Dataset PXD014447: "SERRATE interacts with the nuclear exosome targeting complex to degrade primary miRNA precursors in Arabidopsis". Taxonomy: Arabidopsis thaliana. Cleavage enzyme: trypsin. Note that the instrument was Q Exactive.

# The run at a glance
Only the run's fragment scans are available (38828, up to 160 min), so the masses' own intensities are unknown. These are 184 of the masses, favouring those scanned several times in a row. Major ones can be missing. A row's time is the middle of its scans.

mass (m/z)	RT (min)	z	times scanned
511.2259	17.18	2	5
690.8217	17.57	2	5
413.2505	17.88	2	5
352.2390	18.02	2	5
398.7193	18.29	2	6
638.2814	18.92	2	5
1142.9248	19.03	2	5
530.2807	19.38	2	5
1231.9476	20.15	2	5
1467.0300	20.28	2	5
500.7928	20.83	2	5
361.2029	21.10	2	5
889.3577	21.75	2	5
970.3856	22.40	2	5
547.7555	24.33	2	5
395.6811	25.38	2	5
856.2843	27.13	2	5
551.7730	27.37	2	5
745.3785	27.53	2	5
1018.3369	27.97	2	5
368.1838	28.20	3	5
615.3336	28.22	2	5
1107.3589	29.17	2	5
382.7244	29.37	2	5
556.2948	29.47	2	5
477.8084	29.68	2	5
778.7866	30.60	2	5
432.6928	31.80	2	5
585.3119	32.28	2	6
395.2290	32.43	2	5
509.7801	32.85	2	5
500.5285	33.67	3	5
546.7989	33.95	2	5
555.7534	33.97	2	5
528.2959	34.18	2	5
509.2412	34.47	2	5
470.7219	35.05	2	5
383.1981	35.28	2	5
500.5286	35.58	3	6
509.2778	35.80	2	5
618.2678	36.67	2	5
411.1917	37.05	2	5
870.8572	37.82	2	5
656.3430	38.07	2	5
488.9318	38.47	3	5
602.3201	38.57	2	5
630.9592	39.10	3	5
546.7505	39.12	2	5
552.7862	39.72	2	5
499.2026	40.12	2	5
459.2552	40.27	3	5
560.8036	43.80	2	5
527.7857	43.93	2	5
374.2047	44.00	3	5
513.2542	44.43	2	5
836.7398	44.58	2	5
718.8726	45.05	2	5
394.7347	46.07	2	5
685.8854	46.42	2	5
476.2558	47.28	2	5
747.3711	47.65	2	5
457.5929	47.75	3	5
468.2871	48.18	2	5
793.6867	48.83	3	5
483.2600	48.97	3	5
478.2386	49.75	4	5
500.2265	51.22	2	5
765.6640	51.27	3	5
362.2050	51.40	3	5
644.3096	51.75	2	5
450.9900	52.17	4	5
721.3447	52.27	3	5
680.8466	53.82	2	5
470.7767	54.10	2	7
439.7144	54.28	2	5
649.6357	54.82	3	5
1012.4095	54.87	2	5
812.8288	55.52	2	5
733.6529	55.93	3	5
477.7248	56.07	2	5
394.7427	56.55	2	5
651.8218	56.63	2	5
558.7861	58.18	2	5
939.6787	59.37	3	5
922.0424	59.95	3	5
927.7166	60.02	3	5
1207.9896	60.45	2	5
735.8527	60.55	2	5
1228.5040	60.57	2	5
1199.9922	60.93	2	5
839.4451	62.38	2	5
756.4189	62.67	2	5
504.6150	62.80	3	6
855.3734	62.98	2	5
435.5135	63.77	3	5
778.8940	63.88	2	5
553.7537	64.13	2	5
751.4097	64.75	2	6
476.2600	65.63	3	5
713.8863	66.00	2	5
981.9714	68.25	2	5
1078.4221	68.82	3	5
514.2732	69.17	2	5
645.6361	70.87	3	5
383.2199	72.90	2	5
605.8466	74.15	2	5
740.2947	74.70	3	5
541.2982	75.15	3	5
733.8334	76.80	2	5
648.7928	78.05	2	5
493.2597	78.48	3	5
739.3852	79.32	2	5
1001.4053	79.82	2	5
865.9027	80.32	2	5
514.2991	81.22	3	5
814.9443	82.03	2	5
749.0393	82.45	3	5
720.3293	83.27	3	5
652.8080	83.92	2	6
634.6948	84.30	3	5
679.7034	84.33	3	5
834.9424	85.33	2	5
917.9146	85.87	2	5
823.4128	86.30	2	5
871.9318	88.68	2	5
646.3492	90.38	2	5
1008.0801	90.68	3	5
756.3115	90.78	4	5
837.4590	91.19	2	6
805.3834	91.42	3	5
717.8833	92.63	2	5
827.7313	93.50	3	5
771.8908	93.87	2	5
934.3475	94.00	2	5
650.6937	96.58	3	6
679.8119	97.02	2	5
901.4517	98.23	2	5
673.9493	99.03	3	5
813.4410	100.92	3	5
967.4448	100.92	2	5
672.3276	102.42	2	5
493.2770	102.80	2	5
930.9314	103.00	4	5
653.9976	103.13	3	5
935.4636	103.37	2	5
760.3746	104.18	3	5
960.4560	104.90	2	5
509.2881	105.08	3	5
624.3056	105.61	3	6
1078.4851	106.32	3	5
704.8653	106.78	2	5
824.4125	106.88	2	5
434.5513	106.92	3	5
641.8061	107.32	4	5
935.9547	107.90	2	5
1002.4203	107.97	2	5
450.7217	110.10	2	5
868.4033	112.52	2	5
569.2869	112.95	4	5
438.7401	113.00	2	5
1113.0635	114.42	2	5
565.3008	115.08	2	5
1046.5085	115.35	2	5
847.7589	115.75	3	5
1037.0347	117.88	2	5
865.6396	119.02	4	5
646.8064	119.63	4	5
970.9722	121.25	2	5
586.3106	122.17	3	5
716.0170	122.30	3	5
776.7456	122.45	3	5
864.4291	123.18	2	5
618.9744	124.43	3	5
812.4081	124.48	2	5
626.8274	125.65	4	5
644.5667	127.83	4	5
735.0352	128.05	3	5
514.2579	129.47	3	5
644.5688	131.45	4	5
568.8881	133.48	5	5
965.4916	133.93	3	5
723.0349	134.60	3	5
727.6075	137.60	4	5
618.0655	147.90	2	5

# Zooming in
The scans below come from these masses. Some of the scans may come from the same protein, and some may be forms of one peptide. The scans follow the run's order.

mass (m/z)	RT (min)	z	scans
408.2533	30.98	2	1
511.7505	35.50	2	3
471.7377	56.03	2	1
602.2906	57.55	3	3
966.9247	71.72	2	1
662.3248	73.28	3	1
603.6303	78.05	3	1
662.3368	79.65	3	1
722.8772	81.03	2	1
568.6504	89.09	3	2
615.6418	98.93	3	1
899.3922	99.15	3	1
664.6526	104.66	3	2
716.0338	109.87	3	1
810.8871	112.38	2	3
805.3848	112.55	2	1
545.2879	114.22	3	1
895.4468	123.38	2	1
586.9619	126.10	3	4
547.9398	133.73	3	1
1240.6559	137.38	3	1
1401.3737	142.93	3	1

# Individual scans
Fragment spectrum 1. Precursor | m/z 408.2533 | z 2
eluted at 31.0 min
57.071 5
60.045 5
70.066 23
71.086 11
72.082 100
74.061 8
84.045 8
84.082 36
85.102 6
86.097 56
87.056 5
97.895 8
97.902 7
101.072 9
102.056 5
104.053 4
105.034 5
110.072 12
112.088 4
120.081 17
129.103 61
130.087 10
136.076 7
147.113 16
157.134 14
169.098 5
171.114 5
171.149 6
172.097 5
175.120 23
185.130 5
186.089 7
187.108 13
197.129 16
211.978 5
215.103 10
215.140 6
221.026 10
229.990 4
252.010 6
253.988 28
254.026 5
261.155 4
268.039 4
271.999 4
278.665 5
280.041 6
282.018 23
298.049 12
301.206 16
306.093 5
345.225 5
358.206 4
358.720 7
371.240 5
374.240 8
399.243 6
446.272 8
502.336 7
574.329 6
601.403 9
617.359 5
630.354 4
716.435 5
Best hit: VDVKLNK (99%)
Source protein: Large ribosomal subunit protein eL31z (RPL31A, Q9SLL7) (or a close relative)
Peak identities:
| m/z | ion |
|---|---|
| 72.082 | Imm-V |
| 84.082 | Imm-K-NH3 |
| 86.097 | Imm-L/I |
| 87.056 | Imm-N |
| 129.103 | y1-H2O |
| 130.087 | y1-NH3 |
| 147.113 | y1 |
| 187.108 | a2 |
| 215.103 | b2 |
| 261.155 | y2 |
| 301.206 | y5^2 |
| 358.720 | y6^2 |
| 374.240 | y3 |
| 502.336 | y4 |
| 601.403 | y5 |
| 716.435 | y6 |

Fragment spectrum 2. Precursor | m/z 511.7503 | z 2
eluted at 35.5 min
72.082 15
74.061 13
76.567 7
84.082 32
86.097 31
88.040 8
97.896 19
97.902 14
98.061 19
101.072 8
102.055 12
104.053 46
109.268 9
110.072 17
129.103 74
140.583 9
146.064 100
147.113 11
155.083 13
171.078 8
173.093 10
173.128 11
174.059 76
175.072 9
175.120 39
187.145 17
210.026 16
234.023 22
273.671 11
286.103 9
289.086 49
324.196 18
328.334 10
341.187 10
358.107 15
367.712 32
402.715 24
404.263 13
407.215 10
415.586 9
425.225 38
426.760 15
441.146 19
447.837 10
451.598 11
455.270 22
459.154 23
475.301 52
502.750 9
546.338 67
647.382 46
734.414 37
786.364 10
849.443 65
Best hit: [Acetyl]-MDSTAATKR (99%)
Source protein: RNA-binding protein-like (Q9FJK5)
Peak identities:
| m/z | ion |
|---|---|
| 74.061 | Imm-T |
| 84.082 | Imm-K-NH3 |
| 88.040 | Imm-D |
| 104.053 | Imm-M |
| 146.064 | a1 |
| 155.083 | int(TA-H2O) |
| 173.093 | int(TA) |
| 174.059 | b1 |
| 175.120 | y1 |
| 273.671 | y5^2 |
| 289.086 | b2 |
| 324.196 | y6^2 |
| 358.107 | b3-H2O |
| 367.712 | y7^2 |
| 404.263 | y3 |
| 425.225 | y8^2 |
| 459.154 | b4-H2O |
| 475.301 | y4 |
| 502.750 | prec-H2O^2 |
| 546.338 | y5 |
| 647.382 | y6 |
| 734.414 | y7 |
| 849.443 | y8 |

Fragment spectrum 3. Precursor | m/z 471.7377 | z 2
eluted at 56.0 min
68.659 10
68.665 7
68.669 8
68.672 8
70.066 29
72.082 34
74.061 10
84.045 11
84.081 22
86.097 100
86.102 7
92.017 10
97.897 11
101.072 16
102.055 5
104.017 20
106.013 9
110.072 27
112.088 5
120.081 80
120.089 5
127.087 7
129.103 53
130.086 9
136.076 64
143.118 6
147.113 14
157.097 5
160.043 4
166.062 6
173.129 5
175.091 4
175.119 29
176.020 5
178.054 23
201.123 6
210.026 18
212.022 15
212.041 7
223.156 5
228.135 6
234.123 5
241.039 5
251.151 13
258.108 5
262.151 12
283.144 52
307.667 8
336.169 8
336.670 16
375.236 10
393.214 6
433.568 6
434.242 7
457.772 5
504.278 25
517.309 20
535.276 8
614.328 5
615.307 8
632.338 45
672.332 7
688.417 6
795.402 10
Best hit: FYQEISR (99%)
Source protein: RNA-binding protein-like (Q9FJK5)
Peak identities:
| m/z | ion |
|---|---|
| 84.045 | Imm-E-H2O |
| 86.097 | Imm-L/I |
| 101.072 | Imm-Q |
| 102.055 | Imm-E |
| 112.088 | Imm-R-NH3 |
| 120.081 | Imm-F |
| 136.076 | Imm-Y |
| 173.129 | int(IS-CO) |
| 175.119 | y1 |
| 201.123 | int(IS) |
| 258.108 | int(QE) |
| 262.151 | y2 |
| 283.144 | a2 |
| 307.667 | y5-H2O^2 |
| 375.236 | y3 |
| 504.278 | y4 |
| 614.328 | y5-H2O |
| 615.307 | y5-NH3 |
| 632.338 | y5 |
| 795.402 | y6 |

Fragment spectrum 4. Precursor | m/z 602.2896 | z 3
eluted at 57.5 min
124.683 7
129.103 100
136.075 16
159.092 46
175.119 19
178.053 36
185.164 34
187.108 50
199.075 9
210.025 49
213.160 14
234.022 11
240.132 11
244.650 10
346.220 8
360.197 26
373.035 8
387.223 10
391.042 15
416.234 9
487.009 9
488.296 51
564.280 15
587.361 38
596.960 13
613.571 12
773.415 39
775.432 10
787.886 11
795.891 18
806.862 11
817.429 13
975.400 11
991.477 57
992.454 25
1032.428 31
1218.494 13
Best hit: DVADRDSESGWVKGQR (90%)
Source protein: DExH-box ATP-dependent RNA helicase DExH12 (BRR2A, Q9SYP1)
Peak identities:
| m/z | ion |
|---|---|
| 159.092 | Imm-W |
| 175.119 | y1 |
| 187.108 | a2 |
| 244.650 | y4^2 |
| 360.197 | y3 |
| 387.223 | y6^2 |
| 488.296 | y4 |
| 587.361 | y5 |
| 795.891 | y14^2 |
| 806.862 | b15-H2O^2 |
| 975.400 | b9 |
| 1032.428 | b10 |
| 1218.494 | b11 |

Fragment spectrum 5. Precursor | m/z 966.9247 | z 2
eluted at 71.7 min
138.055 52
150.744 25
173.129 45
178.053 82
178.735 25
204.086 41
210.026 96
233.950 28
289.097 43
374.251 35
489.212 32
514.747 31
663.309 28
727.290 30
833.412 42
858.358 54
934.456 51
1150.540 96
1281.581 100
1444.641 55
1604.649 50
Best hit: SIQC[Carbamidomethyl]YMSETGASEDKAR (90%)
Source protein: Tricyclene synthase, chloroplastic (TPS10, Q9ZUH4)
Peak identities:
| m/z | ion |
|---|---|
| 173.129 | a2 |
| 289.097 | int(QC[Carbamidomethyl]) |
| 374.251 | y3 |
| 489.212 | b4 |
| 833.412 | y8 |
| 858.358 | y15-NH3^2 |
| 934.456 | y9 |
| 1150.540 | y11 |
| 1281.581 | y12 |
| 1444.641 | y13 |
| 1604.649 | y14 |

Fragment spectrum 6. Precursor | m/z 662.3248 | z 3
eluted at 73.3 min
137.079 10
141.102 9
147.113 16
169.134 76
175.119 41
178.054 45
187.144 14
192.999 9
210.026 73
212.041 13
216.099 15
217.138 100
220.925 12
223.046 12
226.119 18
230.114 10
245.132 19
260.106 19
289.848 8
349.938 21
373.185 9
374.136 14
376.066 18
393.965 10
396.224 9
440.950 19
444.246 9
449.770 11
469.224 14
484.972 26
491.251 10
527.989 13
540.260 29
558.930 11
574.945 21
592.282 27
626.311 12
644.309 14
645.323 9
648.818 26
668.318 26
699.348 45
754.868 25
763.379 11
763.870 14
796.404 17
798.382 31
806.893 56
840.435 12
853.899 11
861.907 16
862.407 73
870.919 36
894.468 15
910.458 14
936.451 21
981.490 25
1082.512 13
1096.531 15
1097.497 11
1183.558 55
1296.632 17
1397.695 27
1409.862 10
Best hit: IMQSQTLSDANKQAYMR (99%)
Source protein: Endoplasmin homolog (HSP90-7, Q9STX5)
Peak identities:
| m/z | ion |
|---|---|
| 175.119 | y1 |
| 216.099 | int(QS) |
| 217.138 | a2 |
| 230.114 | int(QT) |
| 245.132 | b2 |
| 260.106 | int(MQ) |
| 373.185 | b3 |
| 469.224 | y3 |
| 491.251 | y8^2 |
| 540.260 | y4 |
| 592.282 | y10^2 |
| 648.818 | y11^2 |
| 668.318 | y5 |
| 699.348 | y12^2 |
| 754.868 | y13-NH3^2 |
| 763.379 | y13^2 |
| 796.404 | y6 |
| 798.382 | y14-NH3^2 |
| 806.893 | y14^2 |
| 861.907 | y15-H2O^2 |
| 862.407 | y15-NH3^2 |
| 870.919 | y15^2 |
| 910.458 | y7 |
| 936.451 | y16^2 |
| 981.490 | y8 |
| 1096.531 | y9 |
| 1183.558 | y10 |
| 1296.632 | y11 |
| 1397.695 | y12 |

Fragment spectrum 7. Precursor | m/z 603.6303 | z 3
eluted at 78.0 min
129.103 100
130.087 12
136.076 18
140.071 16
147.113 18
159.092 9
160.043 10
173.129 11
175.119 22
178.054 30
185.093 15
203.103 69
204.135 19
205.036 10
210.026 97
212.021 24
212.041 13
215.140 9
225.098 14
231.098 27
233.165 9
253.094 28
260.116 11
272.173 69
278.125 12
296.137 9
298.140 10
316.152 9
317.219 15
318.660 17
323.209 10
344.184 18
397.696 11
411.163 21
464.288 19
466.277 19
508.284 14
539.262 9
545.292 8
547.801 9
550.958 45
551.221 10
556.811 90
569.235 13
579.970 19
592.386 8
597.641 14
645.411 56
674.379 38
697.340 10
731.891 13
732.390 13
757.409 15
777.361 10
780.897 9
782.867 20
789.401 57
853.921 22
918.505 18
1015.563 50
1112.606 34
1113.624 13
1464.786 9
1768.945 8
Best hit: TEDDAREEAAQKFLGK picked at isotope +1 (99%)
Source protein: Valine--tRNA ligase, mitochondrial 1 (TWN2, P93736)
Peak identities:
| m/z | ion |
|---|---|
| 129.103 | y1-H2O |
| 130.087 | y1-NH3 |
| 147.113 | y1 |
| 203.103 | a2 |
| 204.135 | y2 |
| 231.098 | b2 |
| 317.219 | y3 |
| 464.288 | y4 |
| 592.386 | y5 |
| 674.379 | y12^2 |
| 731.891 | y13^2 |
| 732.390 | y13^2 isotope |
| 780.897 | y14-NH3^2 |
| 789.401 | y14^2 |
| 853.921 | y15^2 |

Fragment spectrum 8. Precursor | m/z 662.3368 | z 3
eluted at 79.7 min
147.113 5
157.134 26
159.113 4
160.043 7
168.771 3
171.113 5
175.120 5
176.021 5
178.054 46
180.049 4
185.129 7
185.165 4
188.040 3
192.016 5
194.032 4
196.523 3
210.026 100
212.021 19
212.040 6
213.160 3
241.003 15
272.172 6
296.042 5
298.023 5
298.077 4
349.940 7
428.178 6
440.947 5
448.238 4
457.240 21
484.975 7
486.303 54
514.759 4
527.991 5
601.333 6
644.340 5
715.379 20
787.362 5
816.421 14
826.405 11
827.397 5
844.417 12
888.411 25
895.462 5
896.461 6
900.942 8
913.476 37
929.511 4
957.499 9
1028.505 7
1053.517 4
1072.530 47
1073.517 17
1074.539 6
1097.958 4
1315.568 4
Best hit: AITGRDETLDPTNDPITR (99%)
Source protein: Calcium-dependent lipid-binding family protein (At1g48090, A0A1P8AMQ1)
Peak identities:
| m/z | ion |
|---|---|
| 157.134 | a2 |
| 175.120 | y1 |
| 185.129 | b2 |
| 428.178 | int(DPTN) |
| 448.238 | y8-H2O^2 |
| 457.240 | y8^2 |
| 486.303 | y4 |
| 514.759 | y9^2 |
| 601.333 | y5 |
| 715.379 | y6 |
| 816.421 | y7 |
| 826.405 | b8-H2O |
| 827.397 | b8-NH3 |
| 844.417 | b8 |
| 895.462 | y8-H2O |
| 896.461 | y8-NH3 |
| 900.942 | y16^2 |
| 913.476 | y8 |
| 929.511 | a9 |
| 957.499 | b9 |
| 1028.505 | y9 |
| 1072.530 | b10 |

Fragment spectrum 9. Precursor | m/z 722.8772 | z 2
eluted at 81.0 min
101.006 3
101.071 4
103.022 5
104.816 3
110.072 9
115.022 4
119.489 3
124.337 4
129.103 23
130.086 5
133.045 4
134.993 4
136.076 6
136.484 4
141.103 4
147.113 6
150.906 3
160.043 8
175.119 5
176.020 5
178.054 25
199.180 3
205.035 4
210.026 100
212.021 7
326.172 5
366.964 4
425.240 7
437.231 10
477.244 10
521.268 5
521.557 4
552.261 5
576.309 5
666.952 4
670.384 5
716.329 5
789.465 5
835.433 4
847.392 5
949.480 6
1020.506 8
Best hit: [Gln->pyro-Glu]-QTLVANADKGVMSK (90%)
Source protein: YTH domain-containing protein ECT3 (ECT3, F4K1Z0)
Peak identities:
| m/z | ion |
|---|---|
| 101.071 | Imm-Q |
| 129.103 | y1-H2O |
| 130.086 | y1-NH3 |
| 147.113 | y1 |
| 326.172 | b3 |
| 425.240 | b4 |
| 835.433 | y8 |
| 949.480 | y9 |
| 1020.506 | y10 |

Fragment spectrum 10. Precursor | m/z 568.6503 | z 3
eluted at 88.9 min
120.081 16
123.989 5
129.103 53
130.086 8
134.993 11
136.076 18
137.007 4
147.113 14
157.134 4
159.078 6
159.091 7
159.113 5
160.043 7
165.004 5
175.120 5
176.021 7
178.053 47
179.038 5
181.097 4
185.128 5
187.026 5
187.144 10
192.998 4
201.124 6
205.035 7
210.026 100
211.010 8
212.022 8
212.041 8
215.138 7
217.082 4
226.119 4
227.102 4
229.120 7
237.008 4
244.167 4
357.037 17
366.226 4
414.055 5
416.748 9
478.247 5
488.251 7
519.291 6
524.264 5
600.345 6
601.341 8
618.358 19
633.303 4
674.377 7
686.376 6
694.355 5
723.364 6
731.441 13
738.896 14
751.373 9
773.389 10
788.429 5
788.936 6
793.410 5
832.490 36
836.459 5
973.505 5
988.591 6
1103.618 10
Best hit: KVEMLDGVTIVRSEK (99%)
Source protein: Large ribosomal subunit protein uL6z/uL6y (RPL9B, P49209)
Peak identities:
| m/z | ion |
|---|---|
| 129.103 | y1-H2O |
| 130.086 | y1-NH3 |
| 147.113 | y1 |
| 366.226 | y6^2 |
| 416.748 | y7^2 |
| 478.247 | b9-H2O^2 |
| 488.251 | b4 |
| 519.291 | y4 |
| 600.345 | y5-H2O |
| 601.341 | b5 |
| 618.358 | y5 |
| 674.377 | y12^2 |
| 731.441 | y6 |
| 738.896 | y13^2 |
| 773.389 | b7 |
| 788.429 | y14^2 |
| 788.936 | y14^2 isotope |
| 832.490 | y7 |
| 973.505 | b9 |
| 988.591 | y9 |
| 1103.618 | y10 |

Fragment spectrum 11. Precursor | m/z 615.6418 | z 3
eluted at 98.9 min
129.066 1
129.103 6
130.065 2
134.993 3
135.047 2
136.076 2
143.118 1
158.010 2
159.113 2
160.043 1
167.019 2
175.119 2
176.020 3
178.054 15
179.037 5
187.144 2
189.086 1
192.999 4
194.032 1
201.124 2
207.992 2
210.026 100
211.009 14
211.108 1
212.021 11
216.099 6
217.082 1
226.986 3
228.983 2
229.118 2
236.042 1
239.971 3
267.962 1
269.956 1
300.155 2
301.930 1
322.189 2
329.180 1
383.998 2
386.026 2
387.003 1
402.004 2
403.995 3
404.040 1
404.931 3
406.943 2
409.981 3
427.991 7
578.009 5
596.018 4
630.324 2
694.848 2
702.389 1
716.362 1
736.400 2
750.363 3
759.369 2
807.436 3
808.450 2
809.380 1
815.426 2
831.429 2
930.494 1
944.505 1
Best hit: TNIQESDLHATALEFR (90%)
Source protein: Tricyclene synthase, chloroplastic (TPS10, Q9ZUH4)
Peak identities:
| m/z | ion |
|---|---|
| 175.119 | y1 |
| 216.099 | b2 |
| 322.189 | y2 |
| 329.180 | b3 |
| 630.324 | y11^2 |
| 694.848 | y12^2 |
| 736.400 | y6 |
| 750.363 | y13-NH3^2 |
| 807.436 | y7 |
| 815.426 | y14^2 |
| 944.505 | y8 |

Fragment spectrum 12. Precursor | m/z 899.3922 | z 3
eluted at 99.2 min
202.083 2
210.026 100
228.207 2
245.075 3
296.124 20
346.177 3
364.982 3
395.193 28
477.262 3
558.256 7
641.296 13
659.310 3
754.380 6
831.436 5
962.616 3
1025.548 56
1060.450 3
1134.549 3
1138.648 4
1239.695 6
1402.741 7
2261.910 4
Best hit: unidentified

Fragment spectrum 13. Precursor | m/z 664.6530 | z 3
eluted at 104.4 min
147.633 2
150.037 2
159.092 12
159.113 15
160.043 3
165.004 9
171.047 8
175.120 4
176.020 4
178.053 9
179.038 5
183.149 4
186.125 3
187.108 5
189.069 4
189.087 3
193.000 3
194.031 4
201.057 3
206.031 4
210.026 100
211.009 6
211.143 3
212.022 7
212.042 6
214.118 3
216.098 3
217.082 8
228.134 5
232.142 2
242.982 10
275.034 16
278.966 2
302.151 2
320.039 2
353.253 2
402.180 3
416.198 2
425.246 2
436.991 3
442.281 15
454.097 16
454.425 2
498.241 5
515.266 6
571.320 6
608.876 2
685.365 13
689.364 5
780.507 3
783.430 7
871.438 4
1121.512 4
Best hit: ADGKFAVSEDTWNEPLGR (90%)
Source protein: Endoplasmin homolog (HSP90-7, Q9STX5) (or a close relative)
Peak identities:
| m/z | ion |
|---|---|
| 159.092 | Imm-W |
| 175.120 | y1 |
| 216.098 | a3 |
| 232.142 | y2 |
| 425.246 | y4-NH3 |
| 442.281 | y4 |
| 571.320 | y5 |
| 685.365 | y6 |
| 689.364 | b7 |
| 871.438 | y7 |
| 1121.512 | b11 |

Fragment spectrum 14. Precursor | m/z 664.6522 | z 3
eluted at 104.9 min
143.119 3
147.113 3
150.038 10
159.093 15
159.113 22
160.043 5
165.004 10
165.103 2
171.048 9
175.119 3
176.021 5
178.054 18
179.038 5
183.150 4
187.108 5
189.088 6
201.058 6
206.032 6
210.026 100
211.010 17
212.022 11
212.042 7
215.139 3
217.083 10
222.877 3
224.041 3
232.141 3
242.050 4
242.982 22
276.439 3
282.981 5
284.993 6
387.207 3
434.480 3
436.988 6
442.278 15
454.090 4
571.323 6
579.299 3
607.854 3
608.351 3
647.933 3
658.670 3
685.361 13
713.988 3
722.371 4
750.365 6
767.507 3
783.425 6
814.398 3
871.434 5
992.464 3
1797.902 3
The same precursor as scan 13. Recurring here: scan 13's y1, y2, y4, y5, y6 and y7.
Best hit: ADGKFAVSEDTWNEPLGR (90%)
Source protein: Endoplasmin homolog (HSP90-7, Q9STX5) (or a close relative)
Peak identities:
| m/z | ion |
|---|---|
| 159.093 | Imm-W |
| 175.119 | y1 |
| 232.141 | y2 |
| 442.278 | y4 |
| 571.323 | y5 |
| 685.361 | y6 |
| 871.434 | y7 |

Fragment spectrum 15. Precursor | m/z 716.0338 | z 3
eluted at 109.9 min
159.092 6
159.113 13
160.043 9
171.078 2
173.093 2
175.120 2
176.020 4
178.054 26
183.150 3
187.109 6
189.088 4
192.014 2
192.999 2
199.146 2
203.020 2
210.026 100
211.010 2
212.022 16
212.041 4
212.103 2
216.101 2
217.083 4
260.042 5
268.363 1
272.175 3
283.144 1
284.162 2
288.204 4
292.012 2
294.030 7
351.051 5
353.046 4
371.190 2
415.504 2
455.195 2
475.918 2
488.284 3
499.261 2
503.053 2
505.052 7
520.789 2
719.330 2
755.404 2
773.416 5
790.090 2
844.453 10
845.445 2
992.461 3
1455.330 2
Best hit: STLSMQKTDPNVADAVAELR (90%)
Source protein: Photosystem II repair protein PSB27-H1, chloroplastic (PSB27-1, Q9LR64)
Peak identities:
| m/z | ion |
|---|---|
| 171.078 | b2-H2O |
| 175.120 | y1 |
| 189.088 | b2 |
| 284.162 | b3-H2O |
| 288.204 | y2 |
| 371.190 | b4-H2O |
| 488.284 | y4 |
| 755.404 | y7-H2O |
| 773.416 | y7 |
| 844.453 | y8 |

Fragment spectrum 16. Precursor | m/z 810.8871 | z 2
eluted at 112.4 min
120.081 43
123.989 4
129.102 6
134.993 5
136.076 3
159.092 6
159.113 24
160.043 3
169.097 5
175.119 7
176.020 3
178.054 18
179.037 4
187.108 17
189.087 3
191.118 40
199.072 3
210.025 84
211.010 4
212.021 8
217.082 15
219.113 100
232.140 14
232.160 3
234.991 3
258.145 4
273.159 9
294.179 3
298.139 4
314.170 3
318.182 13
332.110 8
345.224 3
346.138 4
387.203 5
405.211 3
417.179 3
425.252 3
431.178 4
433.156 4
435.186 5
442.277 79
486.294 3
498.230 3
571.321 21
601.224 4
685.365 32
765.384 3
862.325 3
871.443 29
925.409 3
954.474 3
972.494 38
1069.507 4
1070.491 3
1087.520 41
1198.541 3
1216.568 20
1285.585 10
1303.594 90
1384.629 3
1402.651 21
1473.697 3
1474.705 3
Relative to scan 14, the neutral mass is about 371.18 Da lighter. Recurring here: that scan's y1, y2, y4, y5, y6 and y7.
Best hit: FAVSEDTWNEPLGR (99%)
Source protein: Endoplasmin homolog (HSP90-7, Q9STX5)
Peak identities:
| m/z | ion |
|---|---|
| 120.081 | Imm-F |
| 159.092 | Imm-W |
| 159.113 | int(VS-CO) |
| 169.097 | int(VS-H2O) |
| 175.119 | y1 |
| 187.108 | int(VS) |
| 189.087 | int(SE-CO) |
| 191.118 | a2 |
| 199.072 | int(SE-H2O) |
| 217.082 | int(SE) |
| 219.113 | b2 |
| 232.140 | y2 |
| 258.145 | int(AVS) |
| 318.182 | b3 |
| 332.110 | int(SED) |
| 345.224 | y3 |
| 387.203 | b4-H2O |
| 405.211 | b4 |
| 425.252 | y4-NH3 |
| 431.178 | int(VSED) |
| 433.156 | int(SEDT) |
| 442.277 | y4 |
| 571.321 | y5 |
| 685.365 | y6 |
| 871.443 | y7 |
| 954.474 | y8-H2O |
| 972.494 | y8 |
| 1069.507 | y9-H2O |
| 1070.491 | y9-NH3 |
| 1087.520 | y9 |
| 1198.541 | y10-H2O |
| 1216.568 | y10 |
| 1285.585 | y11-H2O |
| 1303.594 | y11 |
| 1402.651 | y12 |
| 1473.697 | y13 |
| 1474.705 | y13 isotope |

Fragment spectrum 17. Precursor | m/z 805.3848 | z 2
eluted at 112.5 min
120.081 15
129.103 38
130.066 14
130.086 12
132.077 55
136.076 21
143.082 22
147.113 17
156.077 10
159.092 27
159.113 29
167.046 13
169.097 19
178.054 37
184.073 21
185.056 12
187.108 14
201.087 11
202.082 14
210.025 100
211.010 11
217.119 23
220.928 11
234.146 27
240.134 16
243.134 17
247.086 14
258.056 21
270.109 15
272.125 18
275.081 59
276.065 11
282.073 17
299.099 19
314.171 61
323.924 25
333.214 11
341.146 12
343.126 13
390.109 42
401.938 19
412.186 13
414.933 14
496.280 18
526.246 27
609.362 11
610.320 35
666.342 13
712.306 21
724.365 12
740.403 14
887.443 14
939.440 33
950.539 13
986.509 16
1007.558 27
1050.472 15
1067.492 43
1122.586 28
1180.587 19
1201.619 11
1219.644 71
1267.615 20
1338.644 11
Best hit: AAEASIQNLADGYMR (99%)
Source protein: RNA polymerase II C-terminal domain phosphatase-like 1 (CPL1, Q5YDB6)
Peak identities:
| m/z | ion |
|---|---|
| 136.076 | Imm-Y |
| 143.082 | b2 |
| 272.125 | b3 |
| 412.186 | b5-H2O |
| 526.246 | y4 |
| 712.306 | y6 |
| 939.440 | y8 |
| 1050.472 | y9-NH3 |
| 1067.492 | y9 |
| 1180.587 | y10 |
| 1267.615 | y11 |
| 1338.644 | y12 |
Likely co-fragmented peptide: NC[Carbamidomethyl]DPDGPLMLYVSK, charge 2, m/z 804.87; its peaks: y1 147.113, y2 234.146, b2 275.081, y3 333.214, b3 390.109, y4 496.280, y5 609.362, y6 740.403, y8 950.539, y9 1007.558, y10 1122.586, y11 1219.644

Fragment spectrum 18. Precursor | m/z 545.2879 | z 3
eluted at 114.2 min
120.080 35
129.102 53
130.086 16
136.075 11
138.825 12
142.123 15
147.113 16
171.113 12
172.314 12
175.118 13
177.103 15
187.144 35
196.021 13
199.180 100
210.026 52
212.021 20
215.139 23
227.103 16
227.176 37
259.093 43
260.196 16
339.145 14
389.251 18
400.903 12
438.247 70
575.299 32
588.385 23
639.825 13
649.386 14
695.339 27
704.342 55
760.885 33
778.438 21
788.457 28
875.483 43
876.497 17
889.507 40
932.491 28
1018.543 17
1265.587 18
Best hit: ILEEMETAEKALTR (99%)
Source protein: Photosystem II repair protein PSB27-H1, chloroplastic (PSB27-1, Q9LR64)
Peak identities:
| m/z | ion |
|---|---|
| 175.118 | y1 |
| 187.144 | int(LT-CO) |
| 199.180 | a2 |
| 215.139 | int(LT) |
| 227.176 | b2 |
| 259.093 | int(EE) |
| 389.251 | y3 |
| 575.299 | y10^2 |
| 588.385 | y5 |
| 639.825 | y11^2 |
| 695.339 | y12-H2O^2 |
| 704.342 | y12^2 |
| 760.885 | y13^2 |
| 788.457 | y7 |
| 889.507 | y8 |
| 1018.543 | y9 |

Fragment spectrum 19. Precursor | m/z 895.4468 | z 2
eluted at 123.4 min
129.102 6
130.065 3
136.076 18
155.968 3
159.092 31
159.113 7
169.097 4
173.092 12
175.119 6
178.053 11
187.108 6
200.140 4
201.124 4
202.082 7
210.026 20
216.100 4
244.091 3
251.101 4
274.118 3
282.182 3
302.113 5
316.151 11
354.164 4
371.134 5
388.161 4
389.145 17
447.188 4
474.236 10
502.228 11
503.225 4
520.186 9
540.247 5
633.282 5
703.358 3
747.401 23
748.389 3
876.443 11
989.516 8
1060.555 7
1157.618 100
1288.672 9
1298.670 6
Best hit: ISDWMPAIEPTSSISR (99%)
Source protein: Calcium-dependent lipid-binding family protein (At1g48090, A0A1P8AMQ1)
Peak identities:
| m/z | ion |
|---|---|
| 159.092 | Imm-W |
| 169.097 | int(PA) |
| 175.119 | y1 |
| 201.124 | b2 |
| 274.118 | int(DW-CO) |
| 282.182 | int(PAI) |
| 302.113 | int(DW) |
| 316.151 | b3 |
| 371.134 | int(SDW-H2O) |
| 389.145 | int(SDW) |
| 474.236 | a4 |
| 502.228 | b4 |
| 520.186 | int(SDWM) |
| 747.401 | y7 |
| 876.443 | y8 |
| 1157.618 | y11 |

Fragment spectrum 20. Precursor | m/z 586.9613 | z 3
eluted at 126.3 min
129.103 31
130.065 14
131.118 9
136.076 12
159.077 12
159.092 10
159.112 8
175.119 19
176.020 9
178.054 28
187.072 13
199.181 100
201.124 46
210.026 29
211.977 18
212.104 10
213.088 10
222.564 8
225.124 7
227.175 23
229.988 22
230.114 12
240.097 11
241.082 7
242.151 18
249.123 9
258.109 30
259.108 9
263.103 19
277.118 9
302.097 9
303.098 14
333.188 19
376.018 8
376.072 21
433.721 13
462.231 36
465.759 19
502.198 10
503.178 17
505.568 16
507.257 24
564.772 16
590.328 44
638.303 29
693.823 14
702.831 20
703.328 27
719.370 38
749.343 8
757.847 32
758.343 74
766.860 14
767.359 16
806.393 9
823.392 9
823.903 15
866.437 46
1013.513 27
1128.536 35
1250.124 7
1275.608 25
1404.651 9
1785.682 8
Best hit: ILQEFDFFEKESAR (99%)
Source protein: Valine--tRNA ligase, mitochondrial 1 (TWN2, P93736)
Peak identities:
| m/z | ion |
|---|---|
| 159.077 | int(SA) |
| 175.119 | y1 |
| 199.181 | a2 |
| 227.175 | b2 |
| 230.114 | int(QE-CO) |
| 240.097 | int(QE-H2O) |
| 242.151 | int(LQ) |
| 249.123 | int(EF-CO) |
| 258.109 | int(QE) |
| 259.108 | int(EF-H2O) |
| 263.103 | int(FD) |
| 277.118 | int(EF) |
| 333.188 | y3 |
| 433.721 | y7^2 |
| 462.231 | y4 |
| 507.257 | y8^2 |
| 564.772 | y9^2 |
| 590.328 | y5 |
| 638.303 | y10^2 |
| 693.823 | y11-H2O^2 |
| 702.831 | y11^2 |
| 703.328 | y11^2 isotope |
| 719.370 | y6 |
| 757.847 | y12-H2O^2 |
| 758.343 | y12-NH3^2 |
| 766.860 | y12^2 |
| 767.359 | y12^2 isotope |
| 823.392 | y13^2 |
| 866.437 | y7 |
| 1013.513 | y8 |
| 1128.536 | y9 |
| 1275.608 | y10 |
| 1404.651 | y11 |

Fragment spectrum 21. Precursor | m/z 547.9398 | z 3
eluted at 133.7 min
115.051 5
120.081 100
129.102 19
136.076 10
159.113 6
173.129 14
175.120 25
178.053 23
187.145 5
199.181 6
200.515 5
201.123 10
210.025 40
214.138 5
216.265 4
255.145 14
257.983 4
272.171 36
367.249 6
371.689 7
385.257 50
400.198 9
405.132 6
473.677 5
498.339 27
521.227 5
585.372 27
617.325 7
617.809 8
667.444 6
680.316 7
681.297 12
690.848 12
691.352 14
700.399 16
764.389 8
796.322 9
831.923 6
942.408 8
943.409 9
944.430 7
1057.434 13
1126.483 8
Best hit: GGFFRDFDDSLLPR (99%)
Source protein: RNA polymerase II C-terminal domain phosphatase-like 1 (CPL1, Q5YDB6)
Peak identities:
| m/z | ion |
|---|---|
| 115.051 | b2 |
| 120.081 | Imm-F |
| 173.129 | int(SL-CO) |
| 175.120 | y1 |
| 201.123 | int(SL) |
| 255.145 | y2-NH3 |
| 272.171 | y2 |
| 385.257 | y3 |
| 498.339 | y4 |
| 585.372 | y5 |
| 617.325 | y10^2 |
| 680.316 | b6 |
| 690.848 | y11^2 |
| 691.352 | y11^2 isotope |
| 700.399 | y6 |
| 764.389 | y12^2 |
| 942.408 | b8 |
| 943.409 | b8 isotope |
| 1057.434 | b9 |

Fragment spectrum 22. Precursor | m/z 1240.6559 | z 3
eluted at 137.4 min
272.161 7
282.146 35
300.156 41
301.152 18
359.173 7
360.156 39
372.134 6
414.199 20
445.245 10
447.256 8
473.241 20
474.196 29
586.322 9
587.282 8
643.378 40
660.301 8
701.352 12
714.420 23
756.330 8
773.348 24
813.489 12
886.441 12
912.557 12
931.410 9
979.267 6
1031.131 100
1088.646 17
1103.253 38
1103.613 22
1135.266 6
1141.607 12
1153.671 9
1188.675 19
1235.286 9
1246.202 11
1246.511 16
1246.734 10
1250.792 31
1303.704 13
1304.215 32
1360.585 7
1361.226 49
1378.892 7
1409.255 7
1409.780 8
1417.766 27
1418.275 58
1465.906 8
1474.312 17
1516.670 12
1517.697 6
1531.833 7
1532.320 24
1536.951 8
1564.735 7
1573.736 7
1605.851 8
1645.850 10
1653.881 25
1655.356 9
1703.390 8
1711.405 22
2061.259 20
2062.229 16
Best hit: [Acetyl]-ASVNPFDLLDDDAEDPSQIVASKPLKVVAPVQTAK (99%)
Source protein: RGG repeats nuclear RNA binding protein B (RGGB, O23593)
Peak identities:
| m/z | ion |
|---|---|
| 272.161 | a3 |
| 282.146 | b3-H2O |
| 300.156 | b3 |
| 301.152 | int(SVN) |
| 359.173 | int(NPF) |
| 360.156 | int(PFD) |
| 414.199 | b4 |
| 447.256 | y4 |
| 473.241 | int(PFDL) |
| 586.322 | int(PFDLL) |
| 643.378 | y6 |
| 701.352 | int(PFDLLD) |
| 714.420 | y7 |
| 756.330 | b7-NH3 |
| 773.348 | b7 |
| 813.489 | y8 |
| 886.441 | b8 |
| 912.557 | y9 |
| 1031.131 | y20^2 |
| 1088.646 | y21^2 |
| 1188.675 | y23^2 |
| 1246.202 | y24^2 |
| 1250.792 | y12 |
| 1303.704 | y25^2 |
| 1304.215 | y25^2 isotope |
| 1361.226 | y26^2 |
| 1378.892 | y13 |
| 1409.255 | y27-NH3^2 |
| 1417.766 | y27^2 |
| 1418.275 | y27^2 isotope |
| 1465.906 | y14 |
| 1474.312 | y28^2 |
| 1531.833 | y29^2 |
| 1536.951 | y15 |
| 1653.881 | y31^2 |
| 2061.259 | y20 |

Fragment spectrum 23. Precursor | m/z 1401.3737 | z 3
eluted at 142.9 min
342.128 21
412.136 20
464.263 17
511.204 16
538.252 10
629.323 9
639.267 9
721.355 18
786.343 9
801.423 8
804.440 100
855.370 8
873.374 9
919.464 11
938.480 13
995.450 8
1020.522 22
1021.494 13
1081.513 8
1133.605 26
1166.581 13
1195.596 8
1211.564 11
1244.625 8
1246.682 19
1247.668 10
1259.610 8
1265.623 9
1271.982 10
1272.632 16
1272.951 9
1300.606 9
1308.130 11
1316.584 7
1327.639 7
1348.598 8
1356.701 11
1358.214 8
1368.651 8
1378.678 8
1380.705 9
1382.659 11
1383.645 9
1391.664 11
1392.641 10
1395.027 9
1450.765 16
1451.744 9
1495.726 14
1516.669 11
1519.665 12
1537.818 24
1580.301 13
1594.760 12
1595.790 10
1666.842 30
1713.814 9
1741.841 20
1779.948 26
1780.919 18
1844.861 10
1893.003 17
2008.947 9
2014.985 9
Best hit: IASDPEDESVKETAQLMYQTALIESGFILTDPKDFAAR picked at isotope +2 (40%) / IASDPEDESVKETAQLMYQTALIESGFLLTDPKDFAAR picked at isotope +2 (40%) / IASDPEDESVKETAQLMYQ[Deamidated]TALIESGFILTDPKDFAAR picked at isotope +1 (10%)
Source protein: Endoplasmin homolog (HSP90-7, Q9STX5)
Peak identities for the leading candidate:
| m/z | ion |
|---|---|
| 342.128 | int(DPE) |
| 464.263 | y4 |
| 804.440 | y7 |
| 919.464 | y8 |
| 938.480 | y17-NH3^2 |
| 995.450 | b18-H2O^2 |
| 1020.522 | y9 |
| 1133.605 | y10 |
| 1246.682 | y11 |
| 1300.606 | b12 |
| 1383.645 | b13-H2O |
| 1395.027 | prec-NH3^3 |
| 1450.765 | y13 |
| 1537.818 | y14 |
| 1666.842 | y15 |
| 1713.814 | b16 |
| 1779.948 | y16 |
| 1844.861 | b17 |
| 1893.003 | y17 |

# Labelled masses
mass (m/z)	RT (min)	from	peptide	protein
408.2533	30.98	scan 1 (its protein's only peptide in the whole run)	VDVKLNK	RPL31A (or a close relative) (rests on one peptide)
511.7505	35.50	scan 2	[Acetyl]-MDSTAATKR	RNA-binding protein-like (Q9FJK5)
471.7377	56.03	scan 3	FYQEISR	RNA-binding protein-like (Q9FJK5)
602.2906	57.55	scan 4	DVADRDSESGWVKGQR	BRR2A
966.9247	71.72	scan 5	SIQC[Carbamidomethyl]YMSETGASEDKAR	TPS10
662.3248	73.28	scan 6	IMQSQTLSDANKQAYMR	HSP90-7
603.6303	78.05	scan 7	TEDDAREEAAQKFLGK picked at isotope +1	TWN2
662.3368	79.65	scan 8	AITGRDETLDPTNDPITR	Calcium-dependent lipid-binding family protein (A0A1P8AMQ1)
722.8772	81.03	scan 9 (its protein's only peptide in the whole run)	[Gln->pyro-Glu]-QTLVANADKGVMSK	ECT3 (rests on one peptide)
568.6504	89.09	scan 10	KVEMLDGVTIVRSEK	RPL9B
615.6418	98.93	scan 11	TNIQESDLHATALEFR	TPS10
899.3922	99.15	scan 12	not assigned	-
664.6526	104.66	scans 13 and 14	ADGKFAVSEDTWNEPLGR	HSP90-7 (or a close relative)
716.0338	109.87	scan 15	STLSMQKTDPNVADAVAELR	PSB27-1
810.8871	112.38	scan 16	FAVSEDTWNEPLGR	HSP90-7
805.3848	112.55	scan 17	AAEASIQNLADGYMR	CPL1
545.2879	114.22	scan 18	ILEEMETAEKALTR	PSB27-1
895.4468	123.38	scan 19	ISDWMPAIEPTSSISR	Calcium-dependent lipid-binding family protein (A0A1P8AMQ1)
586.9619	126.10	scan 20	ILQEFDFFEKESAR	TWN2
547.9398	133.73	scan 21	GGFFRDFDDSLLPR	CPL1
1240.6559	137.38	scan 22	[Acetyl]-ASVNPFDLLDDDAEDPSQIVASKPLKVVAPVQTAK	RGGB
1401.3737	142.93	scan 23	IASDPEDESVKETAQLMYQTALIESGFILTDPKDFAAR picked at isotope +2 (I or L uncertain)	HSP90-7

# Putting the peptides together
- Scans 2 and 3: 2 peptides of RNA-binding protein-like (Q9FJK5). These scans cover residues 1-9 and 38-44 of its 461 residues.
- Scans 5 and 11: 2 peptides of Tricyclene synthase, chloroplastic (TPS10, Q9ZUH4). These scans cover residues 131-146 and 501-517 of its 591 residues.
- Scans 6, 13, 14, 16 and 23: 4 peptides of Endoplasmin homolog (HSP90-7, Q9STX5). These scans cover residues 227-244, 687-703 and 724-761 of its 823 residues. 1 of the peptides could also come from a close relative.
- Scans 7 and 20: 2 peptides of Valine--tRNA ligase, mitochondrial 1 (TWN2, P93736). These scans cover residues 594-609 and 1084-1097 of its 1108 residues.
- Scans 8 and 19: 2 peptides of Calcium-dependent lipid-binding family protein (At1g48090, A0A1P8AMQ1). These scans cover residues 1771-1788 and 3550-3565 of its 4173 residues.
- Scans 15 and 18: 2 peptides of Photosystem II repair protein PSB27-H1, chloroplastic (PSB27-1, Q9LR64). These scans cover residues 87-106 and 159-172 of its 174 residues.
- Scans 17 and 21: 2 peptides of RNA polymerase II C-terminal domain phosphatase-like 1 (CPL1, Q5YDB6). These scans cover residues 407-420 and 782-796 of its 967 residues.